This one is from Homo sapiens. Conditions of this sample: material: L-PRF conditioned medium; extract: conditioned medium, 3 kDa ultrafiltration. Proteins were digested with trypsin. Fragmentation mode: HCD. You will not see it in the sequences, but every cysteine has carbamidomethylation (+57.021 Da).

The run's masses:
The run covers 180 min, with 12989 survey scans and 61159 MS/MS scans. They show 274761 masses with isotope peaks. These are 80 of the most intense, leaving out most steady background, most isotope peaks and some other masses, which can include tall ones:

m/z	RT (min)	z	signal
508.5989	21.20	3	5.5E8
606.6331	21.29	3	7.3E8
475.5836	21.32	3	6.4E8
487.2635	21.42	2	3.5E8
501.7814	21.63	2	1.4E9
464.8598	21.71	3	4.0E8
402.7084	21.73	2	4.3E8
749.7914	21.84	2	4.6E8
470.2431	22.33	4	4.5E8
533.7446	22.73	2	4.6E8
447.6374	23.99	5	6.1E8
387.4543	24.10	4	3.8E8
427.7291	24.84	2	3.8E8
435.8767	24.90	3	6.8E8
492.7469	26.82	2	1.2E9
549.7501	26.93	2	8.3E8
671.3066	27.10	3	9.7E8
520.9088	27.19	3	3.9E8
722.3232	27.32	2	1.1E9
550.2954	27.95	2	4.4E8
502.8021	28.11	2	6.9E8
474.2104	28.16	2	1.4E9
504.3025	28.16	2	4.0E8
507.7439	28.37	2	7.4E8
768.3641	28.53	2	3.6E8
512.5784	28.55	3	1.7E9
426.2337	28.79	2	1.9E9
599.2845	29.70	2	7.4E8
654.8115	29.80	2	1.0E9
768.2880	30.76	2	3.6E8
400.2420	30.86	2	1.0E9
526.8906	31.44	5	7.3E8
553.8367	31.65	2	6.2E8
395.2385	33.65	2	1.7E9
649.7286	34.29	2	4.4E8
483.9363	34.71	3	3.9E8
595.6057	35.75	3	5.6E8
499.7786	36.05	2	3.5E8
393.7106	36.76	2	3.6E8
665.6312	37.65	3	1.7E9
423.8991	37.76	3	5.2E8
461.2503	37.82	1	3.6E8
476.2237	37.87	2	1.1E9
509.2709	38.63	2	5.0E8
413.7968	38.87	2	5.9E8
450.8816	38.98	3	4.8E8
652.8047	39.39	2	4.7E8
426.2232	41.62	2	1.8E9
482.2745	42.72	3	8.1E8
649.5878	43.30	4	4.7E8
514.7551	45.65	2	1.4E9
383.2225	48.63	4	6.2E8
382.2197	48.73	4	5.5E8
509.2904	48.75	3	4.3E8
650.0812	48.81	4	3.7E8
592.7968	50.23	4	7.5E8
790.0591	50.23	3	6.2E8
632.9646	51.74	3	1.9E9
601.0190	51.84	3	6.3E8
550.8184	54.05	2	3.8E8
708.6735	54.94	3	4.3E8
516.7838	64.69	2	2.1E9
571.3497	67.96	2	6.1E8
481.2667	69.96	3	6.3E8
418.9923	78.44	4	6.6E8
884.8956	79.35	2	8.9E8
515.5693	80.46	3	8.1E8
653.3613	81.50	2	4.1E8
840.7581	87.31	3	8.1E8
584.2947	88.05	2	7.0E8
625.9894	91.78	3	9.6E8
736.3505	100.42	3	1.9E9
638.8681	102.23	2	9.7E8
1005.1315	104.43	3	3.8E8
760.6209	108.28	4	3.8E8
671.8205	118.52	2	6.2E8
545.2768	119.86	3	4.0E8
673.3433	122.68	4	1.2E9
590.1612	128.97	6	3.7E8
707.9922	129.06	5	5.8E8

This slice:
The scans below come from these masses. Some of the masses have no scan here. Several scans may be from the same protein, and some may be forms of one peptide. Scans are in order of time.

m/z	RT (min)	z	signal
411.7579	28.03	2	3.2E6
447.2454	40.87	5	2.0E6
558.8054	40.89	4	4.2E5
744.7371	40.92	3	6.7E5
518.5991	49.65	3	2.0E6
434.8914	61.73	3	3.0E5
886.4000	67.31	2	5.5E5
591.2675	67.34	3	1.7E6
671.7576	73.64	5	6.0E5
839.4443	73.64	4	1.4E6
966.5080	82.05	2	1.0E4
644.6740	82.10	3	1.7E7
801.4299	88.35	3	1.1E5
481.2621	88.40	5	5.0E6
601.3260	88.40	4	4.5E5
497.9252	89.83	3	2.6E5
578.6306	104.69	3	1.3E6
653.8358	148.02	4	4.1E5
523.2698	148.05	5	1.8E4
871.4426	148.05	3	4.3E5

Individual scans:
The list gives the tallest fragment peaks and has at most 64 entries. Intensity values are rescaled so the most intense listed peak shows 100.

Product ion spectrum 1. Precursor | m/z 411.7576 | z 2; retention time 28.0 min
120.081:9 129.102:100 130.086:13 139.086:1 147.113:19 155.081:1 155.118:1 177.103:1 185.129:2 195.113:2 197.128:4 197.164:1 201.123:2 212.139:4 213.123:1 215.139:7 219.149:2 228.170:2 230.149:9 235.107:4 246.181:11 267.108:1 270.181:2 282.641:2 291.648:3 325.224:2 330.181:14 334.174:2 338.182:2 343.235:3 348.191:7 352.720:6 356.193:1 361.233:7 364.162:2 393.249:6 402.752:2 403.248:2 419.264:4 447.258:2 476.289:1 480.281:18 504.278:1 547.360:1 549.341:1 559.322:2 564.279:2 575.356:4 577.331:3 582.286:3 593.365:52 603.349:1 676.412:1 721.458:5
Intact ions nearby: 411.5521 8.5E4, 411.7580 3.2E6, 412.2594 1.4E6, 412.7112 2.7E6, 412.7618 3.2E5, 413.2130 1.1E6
What each peak is:
mz,ion
147.113,y1
246.181,y2
393.249,y3
480.281,y4
593.365,y5
721.458,y6
361.233,y6^2+
230.149,b2
343.235,b3
577.331,b5
129.102,y1-H2O
130.086,y1-NH3
228.170,y2-H2O
575.356,y5-H2O
352.720,y6-NH3^2+
212.139,b2-H2O
213.123,b2-NH3
325.224,b3-H2O
559.322,b5-H2O
549.341,a5
402.752,parent-H2O^2+
403.248,parent-NH3^2+
201.123,internal-LS
235.107,internal-SF
330.181,internal-LSF-H2O
334.174,internal-SFV
348.191,internal-LSF
447.258,internal-LSFV
476.289,internal-KLSF
120.081,F immonium
Suggested sequence: TKLSFVK
P(correct): 99%

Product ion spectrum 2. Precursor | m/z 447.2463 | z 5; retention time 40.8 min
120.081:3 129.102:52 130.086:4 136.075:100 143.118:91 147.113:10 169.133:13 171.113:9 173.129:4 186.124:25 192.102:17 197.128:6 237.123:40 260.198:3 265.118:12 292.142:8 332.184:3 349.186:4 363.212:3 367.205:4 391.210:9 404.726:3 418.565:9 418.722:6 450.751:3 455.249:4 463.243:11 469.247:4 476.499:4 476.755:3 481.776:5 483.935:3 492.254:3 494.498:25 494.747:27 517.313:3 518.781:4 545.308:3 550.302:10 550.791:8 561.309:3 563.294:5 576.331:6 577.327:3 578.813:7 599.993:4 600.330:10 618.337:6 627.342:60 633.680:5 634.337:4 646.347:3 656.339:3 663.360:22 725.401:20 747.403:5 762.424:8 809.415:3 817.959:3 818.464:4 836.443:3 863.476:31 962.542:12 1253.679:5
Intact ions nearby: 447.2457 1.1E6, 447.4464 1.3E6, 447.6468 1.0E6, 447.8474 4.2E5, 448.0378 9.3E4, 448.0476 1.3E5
What each peak is:
mz,ion
147.113,y1
463.243,y3
576.331,y4
663.360,y5
332.184,y5^2+
762.424,y6
863.476,y7
962.542,y8
481.776,y8^2+
550.302,y9^2+
367.205,y9^3+
578.813,y10^2+
1253.679,y11
627.342,y11^2+
418.565,y11^3+
725.401,y13^2+
483.935,y13^3+
817.959,y15^2+
599.993,y16^3+
633.680,y17^3+
171.113,b2
129.102,y1-H2O
130.086,y1-NH3
618.337,y11-H2O^2+
143.118,a2
169.133,internal-PV-CO
186.124,internal-GK
197.128,internal-PV
237.123,internal-YT-CO
265.118,internal-YT
292.142,internal-PGH
349.186,internal-YGK
391.210,internal-VPGH
492.254,internal-PGHVT
136.075,Y immonium
818.464,y15^2+ isotope
Suggested sequence: GLYTYGKPVPGHVTVSICRK
P(correct): 99%

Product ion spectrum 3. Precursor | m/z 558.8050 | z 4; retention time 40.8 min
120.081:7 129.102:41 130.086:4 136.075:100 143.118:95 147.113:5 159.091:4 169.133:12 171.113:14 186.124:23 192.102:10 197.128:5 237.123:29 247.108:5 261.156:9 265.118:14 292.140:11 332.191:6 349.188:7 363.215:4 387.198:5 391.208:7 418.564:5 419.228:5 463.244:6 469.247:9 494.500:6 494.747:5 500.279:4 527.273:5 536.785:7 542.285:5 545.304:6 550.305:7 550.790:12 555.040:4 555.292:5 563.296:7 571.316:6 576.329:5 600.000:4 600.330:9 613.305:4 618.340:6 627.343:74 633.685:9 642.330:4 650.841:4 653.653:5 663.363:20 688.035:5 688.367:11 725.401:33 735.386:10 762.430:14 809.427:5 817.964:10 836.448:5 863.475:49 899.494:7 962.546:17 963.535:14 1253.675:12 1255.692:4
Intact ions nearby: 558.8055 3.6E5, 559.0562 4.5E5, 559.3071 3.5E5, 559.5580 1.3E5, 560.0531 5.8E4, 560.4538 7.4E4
Same neutral mass as scan 2, at another charge and at about the same time. Recurring here: scan 2's y9^2+, y11, y11^2+, y11^3+, y13^2+, y15^2+, y16^3+ and y17^3+.
What each peak is:
mz,ion
147.113,y1
463.244,y3
576.329,y4
663.363,y5
762.430,y6
863.475,y7
962.546,y8
550.305,y9^2+
1253.675,y11
627.343,y11^2+
418.564,y11^3+
725.401,y13^2+
817.964,y15^2+
899.494,y16^2+
600.000,y16^3+
633.685,y17^3+
688.035,y18^3+
171.113,b2
129.102,y1-H2O
130.086,y1-NH3
618.340,y11-H2O^2+
143.118,a2
169.133,internal-PV-CO
186.124,internal-GK
197.128,internal-PV
237.123,internal-YT-CO
247.108,internal-YT-H2O
265.118,internal-YT
292.140,internal-PGH
349.188,internal-YGK
391.208,internal-VPGH
136.075,Y immonium
600.330,y16^3+ isotope
688.367,y18^3+ isotope
Suggested sequence: GLYTYGKPVPGHVTVSICRK
P(correct): 99%

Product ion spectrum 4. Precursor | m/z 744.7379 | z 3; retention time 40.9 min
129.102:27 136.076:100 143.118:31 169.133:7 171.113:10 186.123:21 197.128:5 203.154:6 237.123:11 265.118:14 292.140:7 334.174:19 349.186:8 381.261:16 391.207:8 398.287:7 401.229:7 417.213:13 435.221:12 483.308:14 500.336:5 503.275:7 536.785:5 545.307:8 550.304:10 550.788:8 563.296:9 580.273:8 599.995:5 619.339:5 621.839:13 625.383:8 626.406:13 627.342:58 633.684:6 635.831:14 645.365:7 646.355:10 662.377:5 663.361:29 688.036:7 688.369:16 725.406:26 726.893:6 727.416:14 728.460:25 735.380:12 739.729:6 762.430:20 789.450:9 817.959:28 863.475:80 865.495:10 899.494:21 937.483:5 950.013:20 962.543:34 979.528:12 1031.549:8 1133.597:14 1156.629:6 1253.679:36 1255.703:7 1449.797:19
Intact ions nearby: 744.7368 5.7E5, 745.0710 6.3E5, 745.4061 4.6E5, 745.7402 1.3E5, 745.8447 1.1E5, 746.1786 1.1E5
The same neutral mass as scan 3, in a different charge state and at about the same time. Shared peaks include scan 3's y9^2+, y11, y11^2+, y13^2+, y15^2+, y16^2+, y17^3+ and y18^3+.
What each peak is:
mz,ion
663.361,y5
762.430,y6
863.475,y7
962.543,y8
550.304,y9^2+
1156.629,y10
1253.679,y11
627.342,y11^2+
1449.797,y13
725.406,y13^2+
789.450,y14^2+
817.959,y15^2+
899.494,y16^2+
950.013,y17^2+
633.684,y17^3+
1031.549,y18^2+
688.036,y18^3+
171.113,b2
334.174,b3
435.221,b4
979.528,b9
1133.597,b11
635.831,b12^2+
129.102,y1-H2O
417.213,b4-H2O
580.273,b5-H2O
726.893,b14-H2O^2+
143.118,a2
169.133,internal-PV-CO
186.123,internal-GK
197.128,internal-PV
237.123,internal-YT-CO
265.118,internal-YT
292.140,internal-PGH
349.186,internal-YGK
391.207,internal-VPGH
136.076,Y immonium
688.369,y18^3+ isotope
Suggested sequence: GLYTYGKPVPGHVTVSICRK
P(correct): 99%

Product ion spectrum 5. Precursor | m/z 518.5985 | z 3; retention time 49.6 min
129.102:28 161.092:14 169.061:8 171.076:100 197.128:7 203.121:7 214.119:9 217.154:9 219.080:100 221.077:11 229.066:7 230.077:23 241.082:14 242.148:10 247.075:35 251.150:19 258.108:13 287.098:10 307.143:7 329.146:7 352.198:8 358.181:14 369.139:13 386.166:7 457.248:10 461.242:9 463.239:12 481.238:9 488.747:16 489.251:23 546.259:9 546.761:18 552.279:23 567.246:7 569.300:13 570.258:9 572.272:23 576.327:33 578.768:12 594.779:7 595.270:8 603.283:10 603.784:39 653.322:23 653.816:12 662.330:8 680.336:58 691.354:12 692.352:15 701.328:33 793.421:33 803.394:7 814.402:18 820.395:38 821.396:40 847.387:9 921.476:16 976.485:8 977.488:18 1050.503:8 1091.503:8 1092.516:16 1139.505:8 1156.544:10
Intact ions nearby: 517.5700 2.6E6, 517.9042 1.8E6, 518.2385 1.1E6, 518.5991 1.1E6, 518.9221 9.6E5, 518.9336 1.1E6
What each peak is:
mz,ion
217.154,y2
251.150,b2
352.198,b3
481.238,b4
552.279,b5
680.336,b6
793.421,b7
921.476,b8
461.242,b8^2+
662.330,b6-H2O
Suggested sequence: LHTEAQIQEEGTVV
P(correct): 99%

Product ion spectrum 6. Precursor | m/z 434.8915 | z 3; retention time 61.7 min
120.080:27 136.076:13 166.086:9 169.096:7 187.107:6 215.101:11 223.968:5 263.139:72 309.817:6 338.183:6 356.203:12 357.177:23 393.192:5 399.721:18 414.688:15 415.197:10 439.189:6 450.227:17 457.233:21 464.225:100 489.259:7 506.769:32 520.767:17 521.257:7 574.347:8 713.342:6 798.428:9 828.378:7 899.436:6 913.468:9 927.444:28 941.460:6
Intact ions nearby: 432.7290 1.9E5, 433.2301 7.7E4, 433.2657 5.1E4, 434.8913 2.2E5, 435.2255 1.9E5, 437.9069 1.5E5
What each peak is:
mz,ion
166.086,y1
263.139,y2
215.101,b2
439.189,b4
927.444,b8
464.225,b8^2+
520.767,b9^2+
187.107,a2
489.259,internal-FRQG
120.080,F immonium
Suggested sequence: VDSHFRQGIPF
P(correct): 99%

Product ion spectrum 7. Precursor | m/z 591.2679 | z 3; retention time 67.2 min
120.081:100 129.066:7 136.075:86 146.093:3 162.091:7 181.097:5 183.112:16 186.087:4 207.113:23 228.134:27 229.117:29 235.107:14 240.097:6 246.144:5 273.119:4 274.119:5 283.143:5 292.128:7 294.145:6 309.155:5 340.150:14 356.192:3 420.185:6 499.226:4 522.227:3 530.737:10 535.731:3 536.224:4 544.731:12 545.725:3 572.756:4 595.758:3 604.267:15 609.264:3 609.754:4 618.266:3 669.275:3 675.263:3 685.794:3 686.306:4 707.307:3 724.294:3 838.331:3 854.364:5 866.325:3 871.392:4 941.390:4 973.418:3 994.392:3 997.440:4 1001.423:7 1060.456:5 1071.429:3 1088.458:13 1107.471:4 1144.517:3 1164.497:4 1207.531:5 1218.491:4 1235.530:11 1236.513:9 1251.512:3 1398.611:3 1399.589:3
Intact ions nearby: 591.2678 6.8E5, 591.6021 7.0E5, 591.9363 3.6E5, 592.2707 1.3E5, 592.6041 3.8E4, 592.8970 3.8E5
What each peak is:
mz,ion
246.144,y2
235.107,b2
292.128,b3
420.185,b4
871.392,b8
1088.458,b10
544.731,b10^2+
1235.530,b11
618.266,b11^2+
228.134,y2-H2O
229.117,y2-NH3
356.192,y3-H2O
1107.471,y9-H2O
274.119,b3-H2O
1071.429,b10-NH3
535.731,b10-H2O^2+
536.224,b10-NH3^2+
1218.491,b11-NH3
609.264,b11-H2O^2+
609.754,b11-NH3^2+
207.113,a2
1060.456,a10
1207.531,a11
186.087,internal-GQ
273.119,internal-SGQ
120.081,F immonium
136.075,Y immonium
Suggested sequence: FSGQLNSHGCFYQQV
P(correct): 99%

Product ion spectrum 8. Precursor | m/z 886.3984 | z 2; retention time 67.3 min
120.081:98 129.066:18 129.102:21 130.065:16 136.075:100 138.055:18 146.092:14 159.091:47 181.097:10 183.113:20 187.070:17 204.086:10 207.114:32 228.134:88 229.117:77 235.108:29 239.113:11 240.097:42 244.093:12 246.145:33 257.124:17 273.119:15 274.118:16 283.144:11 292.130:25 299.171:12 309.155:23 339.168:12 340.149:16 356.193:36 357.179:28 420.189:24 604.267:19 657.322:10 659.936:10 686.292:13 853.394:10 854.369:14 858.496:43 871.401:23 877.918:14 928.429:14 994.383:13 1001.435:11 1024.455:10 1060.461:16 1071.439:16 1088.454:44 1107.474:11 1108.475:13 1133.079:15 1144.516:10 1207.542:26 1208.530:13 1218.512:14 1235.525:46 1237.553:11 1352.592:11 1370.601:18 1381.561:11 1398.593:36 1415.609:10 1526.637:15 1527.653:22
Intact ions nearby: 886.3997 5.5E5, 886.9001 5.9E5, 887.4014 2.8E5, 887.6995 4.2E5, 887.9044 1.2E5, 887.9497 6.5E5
The same neutral mass as scan 7, in a different charge state and at about the same time. The peaks in common include scan 7's b2, b3, b4, b8, b10, b11 and y2.
What each peak is:
mz,ion
246.145,y2
1352.592,y11
235.108,b2
292.130,b3
420.189,b4
871.401,b8
928.429,b9
1088.454,b10
1235.525,b11
1398.593,b12
1526.637,b13
228.134,y2-H2O
229.117,y2-NH3
356.193,y3-H2O
357.179,y3-NH3
1107.474,y9-H2O
274.118,b3-H2O
853.394,b8-H2O
854.369,b8-NH3
1071.439,b10-NH3
1218.512,b11-NH3
1381.561,b12-NH3
207.114,a2
1060.461,a10
1370.601,a12
257.124,internal-QQ
273.119,internal-SGQ
299.171,internal-GQL
120.081,F immonium
136.075,Y immonium
1108.475,y9-H2O isotope
1527.653,b13 isotope
Suggested sequence: FSGQLNSHGCFYQQV
P(correct): 99%

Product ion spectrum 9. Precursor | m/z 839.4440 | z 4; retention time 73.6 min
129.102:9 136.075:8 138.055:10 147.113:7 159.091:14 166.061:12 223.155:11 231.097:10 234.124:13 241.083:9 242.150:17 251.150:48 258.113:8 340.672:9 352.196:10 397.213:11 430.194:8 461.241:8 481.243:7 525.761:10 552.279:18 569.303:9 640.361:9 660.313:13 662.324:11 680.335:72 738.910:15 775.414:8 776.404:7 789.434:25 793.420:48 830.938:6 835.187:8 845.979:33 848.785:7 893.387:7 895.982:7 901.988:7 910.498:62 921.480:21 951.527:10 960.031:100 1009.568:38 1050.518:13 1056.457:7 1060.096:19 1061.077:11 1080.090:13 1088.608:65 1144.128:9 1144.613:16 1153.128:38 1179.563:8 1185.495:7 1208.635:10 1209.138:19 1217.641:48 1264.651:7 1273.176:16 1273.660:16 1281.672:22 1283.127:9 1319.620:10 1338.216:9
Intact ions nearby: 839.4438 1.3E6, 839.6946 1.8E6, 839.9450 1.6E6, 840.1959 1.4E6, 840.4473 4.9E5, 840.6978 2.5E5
Against scan 5, this peptide measures about 1800.97 Da heavier. The peaks in common include scan 5's b2, b3, b4, b5, b6, b7, b8 and b8^2+.
What each peak is:
mz,ion
147.113,y1
738.910,y13^2+
789.434,y14^2+
845.979,y15^2+
910.498,y16^2+
960.031,y17^2+
640.361,y17^3+
1009.568,y18^2+
1060.096,y19^2+
1088.608,y20^2+
1153.128,y21^2+
1217.641,y22^2+
1281.672,y23^2+
1338.216,y24^2+
251.150,b2
352.196,b3
481.243,b4
552.279,b5
680.335,b6
340.672,b6^2+
793.420,b7
397.213,b7^2+
921.480,b8
461.241,b8^2+
1050.518,b9
525.761,b9^2+
1179.563,b10
129.102,y1-H2O
901.988,y16-NH3^2+
951.527,y17-NH3^2+
1080.090,y20-NH3^2+
1144.128,y21-H2O^2+
1144.613,y21-NH3^2+
1208.635,y22-H2O^2+
1209.138,y22-NH3^2+
1273.176,y23-NH3^2+
662.324,b6-H2O
775.414,b7-H2O
776.404,b7-NH3
1319.620,b12-H2O
660.313,b12-H2O^2+
223.155,a2
835.187,parent-NH3^4+
231.097,internal-TE
242.150,internal-QI
430.194,internal-TEAQ
Suggested sequence: LHTEAQIQEEGTVVELTGRQSSEITRTITK
P(correct): 99%

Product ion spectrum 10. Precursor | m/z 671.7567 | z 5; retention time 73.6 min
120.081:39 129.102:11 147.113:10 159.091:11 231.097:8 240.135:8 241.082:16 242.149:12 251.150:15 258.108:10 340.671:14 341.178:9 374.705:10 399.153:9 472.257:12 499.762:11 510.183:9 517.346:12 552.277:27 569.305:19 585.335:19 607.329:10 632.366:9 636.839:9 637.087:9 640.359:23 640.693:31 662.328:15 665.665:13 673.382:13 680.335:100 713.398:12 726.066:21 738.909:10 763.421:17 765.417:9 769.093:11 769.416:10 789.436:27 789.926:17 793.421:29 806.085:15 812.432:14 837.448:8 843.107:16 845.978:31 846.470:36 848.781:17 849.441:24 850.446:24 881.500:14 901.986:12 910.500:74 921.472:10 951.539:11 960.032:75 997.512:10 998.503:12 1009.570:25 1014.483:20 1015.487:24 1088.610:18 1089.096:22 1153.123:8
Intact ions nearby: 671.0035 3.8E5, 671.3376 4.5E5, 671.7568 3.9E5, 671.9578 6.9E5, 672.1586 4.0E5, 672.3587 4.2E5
Same neutral mass as scan 9, in a different charge state and at about the same time. The peaks in common include that scan's y14^2+, y15^2+, y16^2+, y17^2+, y17^3+, y18^2+, y20^2+ and y21^2+.
What each peak is:
mz,ion
147.113,y1
738.909,y13^2+
789.436,y14^2+
845.978,y15^2+
910.500,y16^2+
607.329,y16^3+
960.032,y17^2+
640.359,y17^3+
1009.570,y18^2+
673.382,y18^3+
1088.610,y20^2+
726.066,y20^3+
1153.123,y21^2+
769.093,y21^3+
251.150,b2
552.277,b5
680.335,b6
340.671,b6^2+
793.421,b7
921.472,b8
129.102,y1-H2O
901.986,y16-NH3^2+
662.328,b6-H2O
231.097,internal-TE
242.149,internal-QI
258.108,internal-QE
640.693,y17^3+ isotope
Suggested sequence: LHTEAQIQEEGTVVELTGRQSSEITRTITK
P(correct): 90%

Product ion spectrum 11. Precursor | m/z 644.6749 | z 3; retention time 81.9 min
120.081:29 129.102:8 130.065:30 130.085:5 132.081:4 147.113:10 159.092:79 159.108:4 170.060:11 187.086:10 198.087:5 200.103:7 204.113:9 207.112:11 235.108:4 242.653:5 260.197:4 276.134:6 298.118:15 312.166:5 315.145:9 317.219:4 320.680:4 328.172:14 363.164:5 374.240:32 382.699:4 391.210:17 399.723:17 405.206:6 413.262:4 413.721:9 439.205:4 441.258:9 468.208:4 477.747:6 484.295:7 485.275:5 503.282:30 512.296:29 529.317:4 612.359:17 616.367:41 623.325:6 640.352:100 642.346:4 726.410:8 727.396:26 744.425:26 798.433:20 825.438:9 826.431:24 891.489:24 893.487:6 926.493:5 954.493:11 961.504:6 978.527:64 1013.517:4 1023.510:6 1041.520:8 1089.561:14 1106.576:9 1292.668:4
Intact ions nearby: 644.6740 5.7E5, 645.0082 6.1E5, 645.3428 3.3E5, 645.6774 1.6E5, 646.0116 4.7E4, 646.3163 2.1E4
What each peak is:
mz,ion
147.113,y1
260.197,y2
317.219,y3
374.240,y4
503.282,y5
616.367,y6
744.425,y7
891.489,y8
978.527,y9
1106.576,y10
1292.668,y11
328.172,b3
441.258,b4
512.296,b5
640.352,b6
320.680,b6^2+
826.431,b7
413.721,b7^2+
954.493,b8
477.747,b8^2+
1041.520,b9
129.102,y1-H2O
130.085,y1-NH3
485.275,y5-H2O
726.410,y7-H2O
727.396,y7-NH3
961.504,y9-NH3
1089.561,y10-NH3
623.325,b6-NH3
312.166,b6-NH3^2+
405.206,b7-NH3^2+
1023.510,b9-H2O
413.262,a4
484.295,a5
612.359,a6
798.433,a7
926.493,a8
200.103,internal-AQ
207.112,internal-SF-CO
235.108,internal-SF
276.134,internal-FQ
315.145,internal-QW
363.164,internal-QSF
120.081,F immonium
159.092,W immonium
Suggested sequence: GNRIAQWQSFQLEGGLK
P(correct): 99%

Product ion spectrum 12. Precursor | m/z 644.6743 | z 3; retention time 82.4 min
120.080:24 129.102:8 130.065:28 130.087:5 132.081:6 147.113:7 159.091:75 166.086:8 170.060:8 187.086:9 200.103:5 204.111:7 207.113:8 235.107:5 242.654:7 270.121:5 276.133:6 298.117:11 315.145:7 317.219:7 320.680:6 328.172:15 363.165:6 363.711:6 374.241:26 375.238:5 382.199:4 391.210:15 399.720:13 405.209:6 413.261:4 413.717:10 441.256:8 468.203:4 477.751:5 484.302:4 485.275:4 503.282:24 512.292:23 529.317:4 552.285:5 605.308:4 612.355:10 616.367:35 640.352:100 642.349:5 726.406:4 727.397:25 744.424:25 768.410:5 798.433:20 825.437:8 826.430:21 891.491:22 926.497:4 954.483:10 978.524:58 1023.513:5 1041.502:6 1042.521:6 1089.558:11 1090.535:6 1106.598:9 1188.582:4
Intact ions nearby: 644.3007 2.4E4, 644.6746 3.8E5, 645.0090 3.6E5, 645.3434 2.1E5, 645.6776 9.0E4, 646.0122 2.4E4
The same precursor as scan 11. Recurring here: scan 11's y1, y3, y4, y5, y6, y7, y8 and y9.
What each peak is:
mz,ion
147.113,y1
317.219,y3
374.241,y4
503.282,y5
616.367,y6
744.424,y7
891.491,y8
978.524,y9
328.172,b3
441.256,b4
512.292,b5
640.352,b6
320.680,b6^2+
826.430,b7
413.717,b7^2+
954.483,b8
477.751,b8^2+
1188.582,b10
129.102,y1-H2O
130.087,y1-NH3
485.275,y5-H2O
726.406,y7-H2O
727.397,y7-NH3
363.711,y7-H2O^2+
1089.558,y10-NH3
405.209,b7-NH3^2+
1023.513,b9-H2O
413.261,a4
612.355,a6
798.433,a7
926.497,a8
200.103,internal-AQ
207.113,internal-SF-CO
235.107,internal-SF
276.133,internal-FQ
315.145,internal-QW
363.165,internal-QSF
120.080,F immonium
159.091,W immonium
Suggested sequence: GNRIAQWQSFQLEGGLK
P(correct): 99%

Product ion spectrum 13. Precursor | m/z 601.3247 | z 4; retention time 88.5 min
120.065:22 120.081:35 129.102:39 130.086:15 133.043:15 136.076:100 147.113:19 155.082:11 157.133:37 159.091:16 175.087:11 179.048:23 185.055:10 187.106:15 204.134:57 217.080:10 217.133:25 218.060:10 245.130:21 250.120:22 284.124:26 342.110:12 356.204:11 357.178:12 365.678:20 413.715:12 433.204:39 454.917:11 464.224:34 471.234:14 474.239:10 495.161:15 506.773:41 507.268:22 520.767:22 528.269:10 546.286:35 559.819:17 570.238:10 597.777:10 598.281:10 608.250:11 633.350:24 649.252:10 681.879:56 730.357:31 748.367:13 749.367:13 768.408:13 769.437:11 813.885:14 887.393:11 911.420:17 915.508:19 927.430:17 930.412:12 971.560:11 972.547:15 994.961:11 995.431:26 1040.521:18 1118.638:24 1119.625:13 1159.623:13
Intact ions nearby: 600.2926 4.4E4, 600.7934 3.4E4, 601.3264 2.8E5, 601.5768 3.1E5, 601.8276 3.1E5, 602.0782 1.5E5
Compared with scan 6, the neutral mass is about 1099.62 Da heavier. Shared peaks include that scan's b8, b8^2+ and b9^2+.
What each peak is:
mz,ion
147.113,y1
204.134,y2
971.560,y9
1118.638,y10
559.819,y10^2+
633.350,y11^2+
681.879,y12^2+
454.917,y12^3+
768.408,y20^3+
927.430,b8
464.224,b8^2+
1040.521,b9
520.767,b9^2+
129.102,y1-H2O
130.086,y1-NH3
284.124,b3-H2O
187.106,a2
528.269,internal-SHFR
120.081,F immonium
Suggested sequence: VDSHFRQGIPFFGQVRLVDGK
P(correct): 90%

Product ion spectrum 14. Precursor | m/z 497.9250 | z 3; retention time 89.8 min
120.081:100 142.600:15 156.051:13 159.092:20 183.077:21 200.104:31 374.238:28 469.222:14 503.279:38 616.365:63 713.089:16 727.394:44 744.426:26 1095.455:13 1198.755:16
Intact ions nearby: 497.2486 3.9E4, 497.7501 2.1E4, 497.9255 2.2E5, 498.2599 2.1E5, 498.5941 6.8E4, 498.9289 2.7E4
Compared with scan 12, the neutral mass is about 440.25 Da lighter. Recurring here: scan 12's y4, y5, y6 and y7. Moved by the same mass: scan 12's b6 to 200.104 (b2 here).
What each peak is:
mz,ion
374.238,y4
503.279,y5
616.365,y6
744.426,y7
200.104,b2
727.394,y7-NH3
183.077,b2-NH3
120.081,F immonium
159.092,W immonium
Suggested sequence: AQWQSFQLEGGLK
P(correct): 90%

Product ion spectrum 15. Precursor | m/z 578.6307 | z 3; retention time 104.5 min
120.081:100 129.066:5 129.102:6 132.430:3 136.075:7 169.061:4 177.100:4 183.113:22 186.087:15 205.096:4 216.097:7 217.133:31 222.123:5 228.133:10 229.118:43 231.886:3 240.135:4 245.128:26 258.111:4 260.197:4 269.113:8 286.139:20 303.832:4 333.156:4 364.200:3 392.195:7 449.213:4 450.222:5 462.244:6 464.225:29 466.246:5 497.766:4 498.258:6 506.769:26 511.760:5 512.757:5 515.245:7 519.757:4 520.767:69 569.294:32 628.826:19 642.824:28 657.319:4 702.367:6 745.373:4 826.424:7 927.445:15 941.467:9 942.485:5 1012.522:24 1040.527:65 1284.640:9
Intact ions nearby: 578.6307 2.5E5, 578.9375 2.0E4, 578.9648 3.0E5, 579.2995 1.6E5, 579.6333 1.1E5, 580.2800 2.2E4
Compared with scan 6, the neutral mass is about 431.22 Da heavier. Recurring here: that scan's b8, b8^2+ and b9^2+.
What each peak is:
mz,ion
927.445,b8
464.225,b8^2+
1040.527,b9
520.767,b9^2+
569.294,b10^2+
1284.640,b11
642.824,b11^2+
228.133,y2-H2O
229.118,y2-NH3
286.139,y3-NH3
511.760,b9-H2O^2+
186.087,internal-QG
205.096,internal-FG
217.133,internal-PF-CO
245.128,internal-PF
333.156,internal-FGQ
392.195,internal-PFF
120.081,F immonium
Suggested sequence: VDSHFRQGIPFFGQV
P(correct): 70%

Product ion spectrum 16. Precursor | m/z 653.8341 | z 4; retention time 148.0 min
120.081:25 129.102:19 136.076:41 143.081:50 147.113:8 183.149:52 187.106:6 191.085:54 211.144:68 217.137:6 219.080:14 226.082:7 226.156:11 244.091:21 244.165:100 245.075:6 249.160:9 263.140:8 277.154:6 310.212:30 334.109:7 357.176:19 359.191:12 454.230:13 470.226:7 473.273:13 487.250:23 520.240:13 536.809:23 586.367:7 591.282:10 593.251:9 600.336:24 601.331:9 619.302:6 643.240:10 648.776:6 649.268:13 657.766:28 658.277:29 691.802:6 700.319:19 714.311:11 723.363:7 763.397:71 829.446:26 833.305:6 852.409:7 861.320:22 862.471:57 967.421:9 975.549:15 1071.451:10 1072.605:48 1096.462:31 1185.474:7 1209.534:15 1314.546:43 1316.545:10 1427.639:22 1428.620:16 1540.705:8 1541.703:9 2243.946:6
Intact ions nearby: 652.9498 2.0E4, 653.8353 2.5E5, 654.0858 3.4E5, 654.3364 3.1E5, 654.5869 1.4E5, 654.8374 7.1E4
What each peak is:
mz,ion
147.113,y1
244.165,y2
359.191,y3
487.250,y4
600.336,y5
763.397,y6
862.471,y7
975.549,y8
1072.605,y9
536.809,y9^2+
219.080,b2
334.109,b3
861.320,b7
1071.451,b9
593.251,b10^2+
1314.546,b11
657.766,b11^2+
1427.639,b12
714.311,b12^2+
1540.705,b13
129.102,y1-H2O
226.156,y2-H2O
470.226,y4-NH3
648.776,b11-H2O^2+
649.268,b11-NH3^2+
191.085,a2
183.149,internal-PL-CO
211.144,internal-PL
226.082,internal-EN-H2O
244.091,internal-EN
245.075,internal-DE
249.160,internal-YI-CO
263.140,internal-VY
277.154,internal-YI
310.212,internal-PLV
357.176,internal-LNE
454.230,internal-PLNE
473.273,internal-PLVY
520.240,internal-YIQD
120.081,F immonium
136.076,Y immonium
1541.703,b13 isotope
Suggested sequence: SMDENFHPLNELIPLVYIQDPK
P(correct): 99%

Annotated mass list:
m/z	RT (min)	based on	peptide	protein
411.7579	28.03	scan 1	TKLSFVK	A2M
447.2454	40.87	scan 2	GLYTYGKPVPGHVTVSICRK	A2M
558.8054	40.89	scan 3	GLYTYGKPVPGHVTVSICRK	A2M
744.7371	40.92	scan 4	GLYTYGKPVPGHVTVSICRK	A2M
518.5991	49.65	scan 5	LHTEAQIQEEGTVV	A2M
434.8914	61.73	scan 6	VDSHFRQGIPF	A2M (or a close relative)
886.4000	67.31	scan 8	FSGQLNSHGCFYQQV	A2M
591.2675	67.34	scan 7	FSGQLNSHGCFYQQV	A2M
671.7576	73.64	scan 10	LHTEAQIQEEGTVVELTGRQSSEITRTITK	A2M
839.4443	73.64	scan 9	LHTEAQIQEEGTVVELTGRQSSEITRTITK	A2M
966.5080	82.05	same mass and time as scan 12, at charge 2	GNRIAQWQSFQLEGGLK	A2M
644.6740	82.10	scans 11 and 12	GNRIAQWQSFQLEGGLK	A2M
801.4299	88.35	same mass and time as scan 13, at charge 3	VDSHFRQGIPFFGQVRLVDGK	A2M
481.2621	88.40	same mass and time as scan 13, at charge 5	VDSHFRQGIPFFGQVRLVDGK	A2M
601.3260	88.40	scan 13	VDSHFRQGIPFFGQVRLVDGK	A2M
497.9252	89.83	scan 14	AQWQSFQLEGGLK	A2M
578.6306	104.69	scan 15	VDSHFRQGIPFFGQV (uncertain)	A2M, if the peptide is right
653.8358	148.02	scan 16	SMDENFHPLNELIPLVYIQDPK	A2M
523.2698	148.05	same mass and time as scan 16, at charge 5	SMDENFHPLNELIPLVYIQDPK	A2M
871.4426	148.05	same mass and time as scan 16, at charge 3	SMDENFHPLNELIPLVYIQDPK	A2M

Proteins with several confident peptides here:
- Scans 1, 2, 3, 4, 5, 6, 7, 8, 9, 10, 11, 12, 13, 14 and 16: 10 peptides of Alpha-2-macroglobulin (A2M, P01023). These scans cover residues 150-188, 252-271, 290-304 and 320-375 of its 1474 residues. 1 of the peptides could also come from a close relative. Scan 15 may belong here too.